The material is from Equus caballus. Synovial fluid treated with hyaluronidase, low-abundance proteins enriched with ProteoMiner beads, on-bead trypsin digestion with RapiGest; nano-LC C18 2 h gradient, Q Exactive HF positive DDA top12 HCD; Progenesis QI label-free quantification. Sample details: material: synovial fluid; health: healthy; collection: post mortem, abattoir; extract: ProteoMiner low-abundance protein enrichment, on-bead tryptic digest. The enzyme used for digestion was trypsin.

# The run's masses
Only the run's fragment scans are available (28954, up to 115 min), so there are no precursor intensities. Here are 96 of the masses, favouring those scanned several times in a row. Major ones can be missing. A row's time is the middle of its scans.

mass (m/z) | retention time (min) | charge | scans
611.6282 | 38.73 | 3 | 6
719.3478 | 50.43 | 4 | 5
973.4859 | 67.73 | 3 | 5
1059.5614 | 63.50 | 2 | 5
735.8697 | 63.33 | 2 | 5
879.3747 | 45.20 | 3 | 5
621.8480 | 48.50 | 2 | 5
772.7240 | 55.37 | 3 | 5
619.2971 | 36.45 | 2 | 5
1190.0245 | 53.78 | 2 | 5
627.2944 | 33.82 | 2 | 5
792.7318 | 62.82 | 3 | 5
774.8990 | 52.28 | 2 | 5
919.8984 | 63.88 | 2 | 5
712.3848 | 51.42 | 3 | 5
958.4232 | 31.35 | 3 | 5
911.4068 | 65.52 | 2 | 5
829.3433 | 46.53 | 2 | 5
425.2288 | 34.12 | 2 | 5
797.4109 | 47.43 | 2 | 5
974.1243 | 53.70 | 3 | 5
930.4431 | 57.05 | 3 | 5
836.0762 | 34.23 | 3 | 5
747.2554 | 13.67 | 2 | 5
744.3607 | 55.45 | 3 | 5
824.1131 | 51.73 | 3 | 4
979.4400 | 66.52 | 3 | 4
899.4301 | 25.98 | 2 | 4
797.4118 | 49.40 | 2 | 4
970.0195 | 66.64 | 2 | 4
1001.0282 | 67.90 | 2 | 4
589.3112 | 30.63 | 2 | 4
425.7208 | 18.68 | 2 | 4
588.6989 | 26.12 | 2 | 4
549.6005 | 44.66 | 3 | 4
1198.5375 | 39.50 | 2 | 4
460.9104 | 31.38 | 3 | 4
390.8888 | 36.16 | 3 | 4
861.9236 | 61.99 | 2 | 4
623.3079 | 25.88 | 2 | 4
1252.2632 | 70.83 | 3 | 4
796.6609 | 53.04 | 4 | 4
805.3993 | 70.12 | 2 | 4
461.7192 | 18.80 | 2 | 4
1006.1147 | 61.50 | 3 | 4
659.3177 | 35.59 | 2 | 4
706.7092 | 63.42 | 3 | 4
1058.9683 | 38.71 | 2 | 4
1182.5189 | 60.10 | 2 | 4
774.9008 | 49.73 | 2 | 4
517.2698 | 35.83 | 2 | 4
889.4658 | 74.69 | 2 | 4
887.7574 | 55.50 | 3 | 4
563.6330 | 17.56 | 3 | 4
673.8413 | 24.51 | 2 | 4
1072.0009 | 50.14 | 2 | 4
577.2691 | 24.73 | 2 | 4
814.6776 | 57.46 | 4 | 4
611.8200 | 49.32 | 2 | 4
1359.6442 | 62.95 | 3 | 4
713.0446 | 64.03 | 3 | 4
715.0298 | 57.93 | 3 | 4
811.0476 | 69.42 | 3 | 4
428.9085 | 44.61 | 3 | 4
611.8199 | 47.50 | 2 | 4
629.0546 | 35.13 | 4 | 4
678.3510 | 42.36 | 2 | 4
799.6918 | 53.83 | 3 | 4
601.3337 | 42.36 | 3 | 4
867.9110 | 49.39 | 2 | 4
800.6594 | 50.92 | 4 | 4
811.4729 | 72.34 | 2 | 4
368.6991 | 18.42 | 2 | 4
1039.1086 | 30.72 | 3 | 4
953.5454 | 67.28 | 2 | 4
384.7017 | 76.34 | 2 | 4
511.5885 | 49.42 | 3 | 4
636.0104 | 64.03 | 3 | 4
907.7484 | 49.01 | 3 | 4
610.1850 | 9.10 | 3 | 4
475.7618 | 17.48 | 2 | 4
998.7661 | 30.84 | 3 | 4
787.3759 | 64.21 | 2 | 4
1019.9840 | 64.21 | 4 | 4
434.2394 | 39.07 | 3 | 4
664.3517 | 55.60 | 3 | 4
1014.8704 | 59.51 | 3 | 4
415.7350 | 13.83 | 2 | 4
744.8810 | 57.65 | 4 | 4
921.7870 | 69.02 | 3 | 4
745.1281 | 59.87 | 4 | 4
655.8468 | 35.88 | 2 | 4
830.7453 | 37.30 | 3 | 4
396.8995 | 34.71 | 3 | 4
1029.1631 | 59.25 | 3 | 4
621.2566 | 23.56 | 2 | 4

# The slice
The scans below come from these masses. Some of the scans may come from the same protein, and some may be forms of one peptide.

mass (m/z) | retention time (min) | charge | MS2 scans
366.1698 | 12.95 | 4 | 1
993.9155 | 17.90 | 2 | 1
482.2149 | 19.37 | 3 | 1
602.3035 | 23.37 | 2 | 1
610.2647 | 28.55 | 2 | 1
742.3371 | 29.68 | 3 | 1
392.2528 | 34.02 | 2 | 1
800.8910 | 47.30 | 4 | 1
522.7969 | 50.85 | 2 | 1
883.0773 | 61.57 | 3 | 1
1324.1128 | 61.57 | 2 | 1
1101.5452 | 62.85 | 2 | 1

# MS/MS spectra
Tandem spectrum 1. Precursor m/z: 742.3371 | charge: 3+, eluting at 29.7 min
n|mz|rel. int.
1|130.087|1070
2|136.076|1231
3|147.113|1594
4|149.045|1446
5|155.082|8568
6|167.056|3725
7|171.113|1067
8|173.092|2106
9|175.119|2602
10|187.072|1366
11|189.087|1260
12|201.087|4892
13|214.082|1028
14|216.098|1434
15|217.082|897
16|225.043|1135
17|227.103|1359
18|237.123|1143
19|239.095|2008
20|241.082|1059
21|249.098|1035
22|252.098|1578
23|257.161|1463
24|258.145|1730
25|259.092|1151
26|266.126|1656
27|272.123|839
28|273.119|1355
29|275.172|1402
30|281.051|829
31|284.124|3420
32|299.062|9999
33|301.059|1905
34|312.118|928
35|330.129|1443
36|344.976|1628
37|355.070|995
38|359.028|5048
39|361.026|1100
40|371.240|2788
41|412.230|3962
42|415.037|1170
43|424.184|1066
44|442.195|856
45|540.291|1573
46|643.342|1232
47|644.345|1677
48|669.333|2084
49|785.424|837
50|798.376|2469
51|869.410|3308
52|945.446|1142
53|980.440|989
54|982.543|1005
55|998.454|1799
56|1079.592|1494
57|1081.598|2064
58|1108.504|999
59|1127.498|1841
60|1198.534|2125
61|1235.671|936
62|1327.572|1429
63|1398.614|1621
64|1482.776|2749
Annotation: 147.113 y_1 | 275.172 y_2 | 412.230 y_3 | 540.291 y_4 | 669.333 y_5 | 798.376 y_6 | 869.410 y_7 | 998.454 y_8 | 1127.498 y_9 | 1198.534 y_10 | 1327.572 y_11 | 1398.614 y_12 | 155.082 b_2 | 284.124 b_3 | 442.195 b_5 | 130.087 y_1-NH3 | 257.161 y_2-H2O | 258.145 y_2-NH3 | 980.440 y_8-H2O | 424.184 b_5-H2O | 272.123 internal AEA | 273.119 internal SQG | 312.118 internal EAE-H2O | 330.129 internal EAE
Proposed sequence: GPEGTSQGLAEAEEAEEQHQK (very high)
From: Lymphocyte specific protein 1 (LSP1, A0A9L0SA76)

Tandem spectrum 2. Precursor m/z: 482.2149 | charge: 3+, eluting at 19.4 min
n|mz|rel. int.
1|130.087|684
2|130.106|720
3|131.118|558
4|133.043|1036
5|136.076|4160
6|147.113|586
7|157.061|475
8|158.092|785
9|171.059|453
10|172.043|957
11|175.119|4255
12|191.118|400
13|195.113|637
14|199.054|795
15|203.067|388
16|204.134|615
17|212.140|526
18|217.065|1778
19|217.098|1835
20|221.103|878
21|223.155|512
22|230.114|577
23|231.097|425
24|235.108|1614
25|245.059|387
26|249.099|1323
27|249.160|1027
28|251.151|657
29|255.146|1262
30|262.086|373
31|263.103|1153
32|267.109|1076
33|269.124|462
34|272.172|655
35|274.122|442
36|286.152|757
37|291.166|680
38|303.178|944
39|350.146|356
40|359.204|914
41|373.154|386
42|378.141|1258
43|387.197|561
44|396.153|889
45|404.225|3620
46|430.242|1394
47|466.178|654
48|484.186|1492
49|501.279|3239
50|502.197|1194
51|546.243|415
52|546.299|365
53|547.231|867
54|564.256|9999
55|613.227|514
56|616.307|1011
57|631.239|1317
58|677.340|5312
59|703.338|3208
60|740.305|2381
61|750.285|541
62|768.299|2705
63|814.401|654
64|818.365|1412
Annotation: 175.119 y_1 | 303.178 y_2 | 404.225 y_3 | 564.256 y_4 | 677.340 y_5 | 814.401 y_6 | 245.059 b_2 | 373.154 b_3 | 502.197 b_4 | 631.239 b_5 | 768.299 b_6 | 158.092 y_1-NH3 | 286.152 y_2-NH3 | 387.197 y_3-NH3 | 546.243 y_4-H2O | 547.231 y_4-NH3 | 274.122 y_4-NH3²⁺ | 484.186 b_4-H2O | 613.227 b_5-H2O | 750.285 b_6-H2O | 217.065 a_2 | 740.305 a_6 | 223.155 internal HL-CO | 230.114 internal TQ | 249.099 internal EH-H2O | 251.151 internal HL | 262.086 internal C(cam)T | 267.109 internal EH | 378.141 internal EEH-H2O | 396.153 internal EEH | 133.043 C(cam) immonium
Proposed sequence: C(pyrocam)TKEEHLC(cam)TQR (moderate)
From: Nucleoporin 210 like (TPM3, A0A5F5PP35), if the peptide is right

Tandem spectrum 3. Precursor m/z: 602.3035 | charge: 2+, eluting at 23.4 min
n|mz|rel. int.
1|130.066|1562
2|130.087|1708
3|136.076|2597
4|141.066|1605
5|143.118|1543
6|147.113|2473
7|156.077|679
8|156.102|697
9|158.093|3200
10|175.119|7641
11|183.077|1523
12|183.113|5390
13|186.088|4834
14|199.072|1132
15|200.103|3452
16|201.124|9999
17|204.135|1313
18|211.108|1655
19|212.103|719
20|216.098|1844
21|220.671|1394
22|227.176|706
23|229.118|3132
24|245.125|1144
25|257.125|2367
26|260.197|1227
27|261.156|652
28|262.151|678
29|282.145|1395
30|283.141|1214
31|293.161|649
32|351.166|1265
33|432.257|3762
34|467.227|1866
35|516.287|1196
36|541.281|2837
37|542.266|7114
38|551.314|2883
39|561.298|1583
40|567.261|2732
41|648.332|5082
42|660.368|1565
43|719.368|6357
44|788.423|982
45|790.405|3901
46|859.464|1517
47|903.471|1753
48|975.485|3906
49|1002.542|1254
Annotation: 175.119 y_1 | 262.151 y_2 | 432.257 y_4 | 561.298 y_5 | 648.332 y_6 | 719.368 y_7 | 790.405 y_8 | 975.485 y_10 | 229.118 b_2 | 158.093 y_1-NH3 | 245.125 y_2-NH3 | 211.108 b_2-H2O | 282.145 b_3-H2O | 467.227 b_5-H2O | 201.124 a_2 | 186.088 internal AN | 257.125 internal ANA
Proposed sequence: EVANAASEGLSR (very high)
From: Pleckstrin homology domain containing O2 (PLEKHO2, A0A3Q2I1Y0)

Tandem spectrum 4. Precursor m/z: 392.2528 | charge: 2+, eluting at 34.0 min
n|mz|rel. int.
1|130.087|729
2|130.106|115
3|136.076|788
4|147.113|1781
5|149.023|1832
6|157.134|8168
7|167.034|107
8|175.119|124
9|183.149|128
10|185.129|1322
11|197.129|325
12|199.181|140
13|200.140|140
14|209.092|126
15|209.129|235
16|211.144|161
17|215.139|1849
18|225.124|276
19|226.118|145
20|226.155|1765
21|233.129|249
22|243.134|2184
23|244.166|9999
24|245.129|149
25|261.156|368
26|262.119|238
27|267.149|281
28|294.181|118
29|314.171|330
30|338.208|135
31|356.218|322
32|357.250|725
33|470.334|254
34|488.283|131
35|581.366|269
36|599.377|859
Annotation: 147.113 y_1 | 244.166 y_2 | 357.250 y_3 | 470.334 y_4 | 599.377 y_5 | 185.129 b_2 | 314.171 b_3 | 130.087 y_1-NH3 | 226.155 y_2-H2O | 581.366 y_5-H2O | 157.134 a_2 | 183.149 internal LP-CO | 211.144 internal LP | 215.139 internal LE-CO | 225.124 internal LE-H2O | 243.134 internal LE | 338.208 internal LEL-H2O | 356.218 internal LEL
Proposed sequence: ALELLPK (very high)
From: Inhibitor of nuclear factor kappa-B kinase subunit beta (IKBKB, F6RZI5)

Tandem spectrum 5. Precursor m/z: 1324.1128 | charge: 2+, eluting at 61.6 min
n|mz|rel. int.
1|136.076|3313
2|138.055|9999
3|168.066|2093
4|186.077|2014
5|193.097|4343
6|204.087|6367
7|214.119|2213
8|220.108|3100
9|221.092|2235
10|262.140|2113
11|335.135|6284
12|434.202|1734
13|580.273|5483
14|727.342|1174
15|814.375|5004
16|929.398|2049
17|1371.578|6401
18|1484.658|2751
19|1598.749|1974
Annotation: 262.140 y_2 | 580.273 y_6 | 727.342 y_7 | 814.375 y_8 | 929.398 y_9 | 1371.578 y_13 | 1484.658 y_14 | 221.092 b_2 | 335.135 b_3 | 434.202 b_4 | 193.097 a_2 | 214.119 internal NV | 136.076 Y immonium
Proposed sequence: GYNVETDASIILGQEQDSFGGGFDK (high)
From: Pentraxin family member (CRP, F6PZG1)

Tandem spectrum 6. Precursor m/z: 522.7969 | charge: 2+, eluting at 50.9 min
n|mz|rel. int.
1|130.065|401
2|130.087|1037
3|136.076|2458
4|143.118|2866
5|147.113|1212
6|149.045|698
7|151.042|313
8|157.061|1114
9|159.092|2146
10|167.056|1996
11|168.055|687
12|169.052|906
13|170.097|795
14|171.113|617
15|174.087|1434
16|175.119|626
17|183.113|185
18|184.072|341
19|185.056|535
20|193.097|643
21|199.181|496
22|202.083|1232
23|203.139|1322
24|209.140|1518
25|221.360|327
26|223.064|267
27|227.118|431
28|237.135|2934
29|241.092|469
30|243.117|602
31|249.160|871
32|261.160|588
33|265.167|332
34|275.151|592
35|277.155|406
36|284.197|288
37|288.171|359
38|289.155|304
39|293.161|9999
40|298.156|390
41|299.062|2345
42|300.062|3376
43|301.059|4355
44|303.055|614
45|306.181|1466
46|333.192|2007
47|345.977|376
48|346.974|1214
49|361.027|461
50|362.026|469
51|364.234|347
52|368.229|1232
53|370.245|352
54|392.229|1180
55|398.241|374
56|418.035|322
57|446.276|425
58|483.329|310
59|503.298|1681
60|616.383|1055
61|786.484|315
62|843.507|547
Annotation: 147.113 y_1 | 333.192 y_2 | 446.276 y_3 | 503.298 y_4 | 616.383 y_5 | 786.484 y_7 | 843.507 y_8 | 202.083 b_2 | 130.087 y_1-NH3 | 184.072 b_2-H2O | 185.056 b_2-NH3 | 241.092 b_3-H2O | 174.087 a_2 | 284.197 internal GLL | 159.092 W immonium
Proposed sequence: NSGGLLGLWK (very high)
From: Pleckstrin homology domain containing O2 (PLEKHO2, A0A3Q2I1Y0)

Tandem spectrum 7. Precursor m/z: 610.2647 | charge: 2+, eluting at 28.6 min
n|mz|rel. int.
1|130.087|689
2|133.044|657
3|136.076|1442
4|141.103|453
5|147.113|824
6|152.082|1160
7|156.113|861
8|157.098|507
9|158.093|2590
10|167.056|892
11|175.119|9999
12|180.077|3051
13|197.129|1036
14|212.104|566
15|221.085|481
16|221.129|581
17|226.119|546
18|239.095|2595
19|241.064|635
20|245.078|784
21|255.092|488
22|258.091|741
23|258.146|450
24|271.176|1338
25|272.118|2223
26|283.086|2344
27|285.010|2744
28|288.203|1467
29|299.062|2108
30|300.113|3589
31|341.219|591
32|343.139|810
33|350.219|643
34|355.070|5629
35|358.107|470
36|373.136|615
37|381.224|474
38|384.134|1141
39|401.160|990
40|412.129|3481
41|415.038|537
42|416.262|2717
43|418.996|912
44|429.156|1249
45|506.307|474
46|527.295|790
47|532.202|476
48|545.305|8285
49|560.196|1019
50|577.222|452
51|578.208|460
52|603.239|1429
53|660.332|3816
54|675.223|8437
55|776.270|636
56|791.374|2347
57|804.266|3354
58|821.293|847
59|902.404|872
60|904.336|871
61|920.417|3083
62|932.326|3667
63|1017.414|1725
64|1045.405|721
Annotation: 175.119 y_1 | 288.203 y_2 | 416.262 y_3 | 545.305 y_4 | 660.332 y_5 | 791.374 y_6 | 920.417 y_7 | 300.113 b_2 | 429.156 b_3 | 560.196 b_4 | 675.223 b_5 | 804.266 b_6 | 932.326 b_7 | 1045.405 b_8 | 158.093 y_1-NH3 | 271.176 y_2-NH3 | 527.295 y_4-H2O | 902.404 y_7-H2O | 283.086 b_2-NH3 | 412.129 b_3-NH3 | 272.118 a_2 | 401.160 a_3 | 532.202 a_4 | 776.270 a_6 | 904.336 a_7 | 1017.414 a_8 | 245.078 internal DE | 373.136 internal DEQ
Proposed sequence: C(pyrocam)REMDEQIR (moderate)
From: Nucleoporin 210 like (TPM3, A0A5F5PP35), if the peptide is right

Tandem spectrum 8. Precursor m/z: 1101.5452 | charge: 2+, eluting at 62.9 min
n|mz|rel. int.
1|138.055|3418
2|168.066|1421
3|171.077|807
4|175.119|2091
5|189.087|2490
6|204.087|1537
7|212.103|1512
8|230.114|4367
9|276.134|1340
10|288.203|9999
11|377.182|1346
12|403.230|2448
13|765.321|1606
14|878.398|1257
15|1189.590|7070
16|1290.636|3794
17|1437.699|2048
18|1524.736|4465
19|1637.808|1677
Annotation: 175.119 y_1 | 288.203 y_2 | 403.230 y_3 | 765.321 y_6 | 878.398 y_7 | 1189.590 y_10 | 1290.636 y_11 | 1437.699 y_12 | 1524.736 y_13 | 1637.808 y_14 | 189.087 b_2 | 171.077 b_2-H2O | 212.103 internal TQ-H2O | 230.114 internal TQ | 276.134 internal QF | 377.182 internal TQF
Proposed sequence: TSTQFLSFTPTLIC(cam)SDDLR (very high)
From: AP-2 complex subunit alpha (AP2A2, A0A9L0R5S8)

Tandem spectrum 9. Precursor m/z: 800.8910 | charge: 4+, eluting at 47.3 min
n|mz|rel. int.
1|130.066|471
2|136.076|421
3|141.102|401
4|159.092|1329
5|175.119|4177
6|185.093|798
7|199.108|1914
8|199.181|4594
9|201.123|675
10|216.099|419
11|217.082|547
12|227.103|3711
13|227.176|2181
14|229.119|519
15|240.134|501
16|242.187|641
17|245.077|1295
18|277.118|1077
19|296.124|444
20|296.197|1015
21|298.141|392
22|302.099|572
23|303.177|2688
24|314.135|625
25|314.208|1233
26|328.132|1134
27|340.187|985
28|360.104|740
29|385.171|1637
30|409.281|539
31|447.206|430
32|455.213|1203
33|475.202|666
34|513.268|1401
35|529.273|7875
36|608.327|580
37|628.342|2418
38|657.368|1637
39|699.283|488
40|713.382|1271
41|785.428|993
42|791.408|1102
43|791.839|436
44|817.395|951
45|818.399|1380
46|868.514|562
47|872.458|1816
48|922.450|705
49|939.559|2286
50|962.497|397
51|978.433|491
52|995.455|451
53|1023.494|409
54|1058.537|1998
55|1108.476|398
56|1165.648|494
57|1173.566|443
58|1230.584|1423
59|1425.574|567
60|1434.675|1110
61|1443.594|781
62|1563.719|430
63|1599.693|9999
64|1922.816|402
Annotation: 175.119 y_1 | 303.177 y_2 | 529.273 y_4 | 657.368 y_5 | 785.428 y_6 | 872.458 y_7 | 1058.537 y_8 | 1173.566 y_9 | 1230.584 y_10 | 1434.675 y_12 | 1563.719 y_13 | 1922.816 y_16 | 227.176 b_2 | 314.208 b_3 | 868.514 b_8 | 939.559 b_9 | 1165.648 b_11 | 296.197 b_3-H2O | 409.281 b_4-H2O | 199.181 a_2 | 185.093 internal PS | 199.108 internal PE-CO | 201.123 internal LS | 216.099 internal SQ | 217.082 internal SE | 227.103 internal PE | 229.119 internal LD | 242.187 internal LK | 245.077 internal DE | 296.124 internal PSE-H2O | 298.141 internal EAP | 302.099 internal DEG | 314.135 internal PSE | 340.187 internal PEL | 360.104 internal DED | 385.171 internal PSEA | 455.213 internal PELD | 699.283 internal PELDED | 159.092 W immonium
Proposed sequence: LLSLKPSEAPELDEDEGFGDWSQKPEQR (very high)
From: Lymphocyte specific protein 1 (LSP1, A0A9L0SA76)

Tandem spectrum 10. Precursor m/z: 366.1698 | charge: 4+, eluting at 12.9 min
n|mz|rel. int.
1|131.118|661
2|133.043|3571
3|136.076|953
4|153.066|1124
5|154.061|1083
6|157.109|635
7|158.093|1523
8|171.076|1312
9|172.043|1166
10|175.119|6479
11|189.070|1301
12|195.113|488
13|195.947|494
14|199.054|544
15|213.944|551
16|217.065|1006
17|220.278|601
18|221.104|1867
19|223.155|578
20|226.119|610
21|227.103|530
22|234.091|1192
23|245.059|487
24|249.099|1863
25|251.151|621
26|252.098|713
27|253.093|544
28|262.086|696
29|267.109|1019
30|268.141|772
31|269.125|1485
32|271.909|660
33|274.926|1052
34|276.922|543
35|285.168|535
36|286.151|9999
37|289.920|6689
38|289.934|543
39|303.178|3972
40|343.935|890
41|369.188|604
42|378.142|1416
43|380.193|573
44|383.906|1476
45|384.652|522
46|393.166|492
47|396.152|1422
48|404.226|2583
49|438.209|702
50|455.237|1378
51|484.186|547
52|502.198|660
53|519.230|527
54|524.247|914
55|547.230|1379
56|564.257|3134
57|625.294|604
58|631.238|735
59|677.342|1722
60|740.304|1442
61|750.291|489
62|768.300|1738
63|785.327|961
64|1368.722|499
Annotation: 175.119 y_1 | 303.178 y_2 | 404.226 y_3 | 564.257 y_4 | 677.342 y_5 | 262.086 b_2 | 785.327 b_6 | 393.166 b_6²⁺ | 157.109 y_1-H2O | 158.093 y_1-NH3 | 285.168 y_2-H2O | 286.151 y_2-NH3 | 547.230 y_4-NH3 | 502.198 b_4-NH3 | 631.238 b_5-NH3 | 768.300 b_6-NH3 | 384.652 b_6-NH3²⁺ | 133.043 a_1 | 234.091 a_2 | 223.155 internal HL-CO | 249.099 internal EH-H2O | 251.151 internal HL | 267.109 internal EH | 378.142 internal EEH-H2O | 380.193 internal EHL | 396.152 internal EEH | 524.247 internal KEEH
Proposed sequence: C(cam)TKEEHLC(cam)TQR (very high)
From: Nucleoporin 210 like (TPM3, A0A5F5PP35)

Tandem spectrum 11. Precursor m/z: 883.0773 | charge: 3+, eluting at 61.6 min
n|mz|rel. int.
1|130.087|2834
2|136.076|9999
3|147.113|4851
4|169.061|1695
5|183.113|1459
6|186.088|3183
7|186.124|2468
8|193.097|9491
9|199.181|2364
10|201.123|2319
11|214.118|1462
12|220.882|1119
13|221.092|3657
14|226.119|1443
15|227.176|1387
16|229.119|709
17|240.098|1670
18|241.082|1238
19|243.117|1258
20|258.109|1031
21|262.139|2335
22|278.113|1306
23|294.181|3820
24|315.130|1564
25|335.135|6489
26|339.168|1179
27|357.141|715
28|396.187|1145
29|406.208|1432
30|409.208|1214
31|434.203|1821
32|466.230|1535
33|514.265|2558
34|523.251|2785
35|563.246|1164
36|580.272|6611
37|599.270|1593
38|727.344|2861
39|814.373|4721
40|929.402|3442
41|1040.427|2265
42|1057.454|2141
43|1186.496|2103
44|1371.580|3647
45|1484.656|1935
Same neutral mass as scan 5, in a different charge state and at about the same time. Shared peaks include scan 5's b_4, y_2, y_6, y_7, y_8, y_9, y_13 and y_14.
Annotation: 147.113 y_1 | 262.139 y_2 | 409.208 y_3 | 466.230 y_4 | 523.251 y_5 | 580.272 y_6 | 727.344 y_7 | 814.373 y_8 | 929.402 y_9 | 1057.454 y_10 | 1186.496 y_11 | 1371.580 y_13 | 1484.656 y_14 | 221.092 b_2 | 335.135 b_3 | 434.203 b_4 | 563.246 b_5 | 130.087 y_1-NH3 | 1040.427 y_10-NH3 | 193.097 a_2 | 406.208 a_4 | 183.113 internal SI-H2O | 186.088 internal GQ | 186.124 internal NV-CO | 199.181 internal II-CO | 201.123 internal SI | 214.118 internal NV | 227.176 internal II | 229.119 internal VE | 240.098 internal QE-H2O | 258.109 internal QE | 278.113 internal YN | 315.130 internal GQE | 136.076 Y immonium
Proposed sequence: GYNVETDASIILGQEQDSFGGGFDK (very high)
From: Pentraxin family member (CRP, F6PZG1)

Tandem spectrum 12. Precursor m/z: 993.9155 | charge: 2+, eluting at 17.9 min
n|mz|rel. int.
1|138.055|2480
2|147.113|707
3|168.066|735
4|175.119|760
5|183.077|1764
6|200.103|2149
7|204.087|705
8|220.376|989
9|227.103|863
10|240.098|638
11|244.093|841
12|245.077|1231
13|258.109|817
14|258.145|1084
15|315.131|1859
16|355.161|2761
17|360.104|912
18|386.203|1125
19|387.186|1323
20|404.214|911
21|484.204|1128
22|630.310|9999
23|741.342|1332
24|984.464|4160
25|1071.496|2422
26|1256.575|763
Annotation: 147.113 y_1 | 404.214 y_3 | 630.310 y_5 | 984.464 y_8 | 1071.496 y_9 | 1256.575 y_11 | 200.103 b_2 | 315.131 b_3 | 258.145 y_2-H2O | 386.203 y_3-H2O | 387.186 y_3-NH3 | 741.342 y_6-NH3 | 183.077 b_2-NH3 | 227.103 internal PE | 240.098 internal EQ-H2O | 244.093 internal QD | 245.077 internal DE | 258.109 internal EQ | 355.161 internal PEQ | 360.104 internal DED | 484.204 internal EQPE
Proposed sequence: AQDEDGDGQSPEQPEQEK (high)
From: Lymphocyte specific protein 1 (LSP1, A0A9L0SA76)

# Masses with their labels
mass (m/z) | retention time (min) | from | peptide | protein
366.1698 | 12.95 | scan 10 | C(cam)TKEEHLC(cam)TQR | TPM3
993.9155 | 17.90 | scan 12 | AQDEDGDGQSPEQPEQEK | LSP1
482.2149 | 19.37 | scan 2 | C(pyrocam)TKEEHLC(cam)TQR (uncertain) | TPM3, if the peptide is right
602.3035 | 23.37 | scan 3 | EVANAASEGLSR | PLEKHO2
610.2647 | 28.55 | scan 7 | C(pyrocam)REMDEQIR (uncertain) | TPM3, if the peptide is right
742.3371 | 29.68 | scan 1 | GPEGTSQGLAEAEEAEEQHQK | LSP1
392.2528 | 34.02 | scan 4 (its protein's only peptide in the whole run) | ALELLPK | IKBKB (rests on one peptide)
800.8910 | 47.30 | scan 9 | LLSLKPSEAPELDEDEGFGDWSQKPEQR | LSP1
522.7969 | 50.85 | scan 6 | NSGGLLGLWK | PLEKHO2
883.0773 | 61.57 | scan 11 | GYNVETDASIILGQEQDSFGGGFDK | CRP
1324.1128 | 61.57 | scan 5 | GYNVETDASIILGQEQDSFGGGFDK | CRP
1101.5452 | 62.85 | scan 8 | TSTQFLSFTPTLIC(cam)SDDLR | AP2A2

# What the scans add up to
- Scans 1, 9 and 12: 3 peptides of Lymphocyte specific protein 1 (LSP1, A0A9L0SA76). These scans cover residues 243-288 and 357-377 of its 547 residues.
- Scans 3 and 6: 2 peptides of Pleckstrin homology domain containing O2 (PLEKHO2, A0A3Q2I1Y0). These scans cover residues 28-37 and 161-172 of its 499 residues.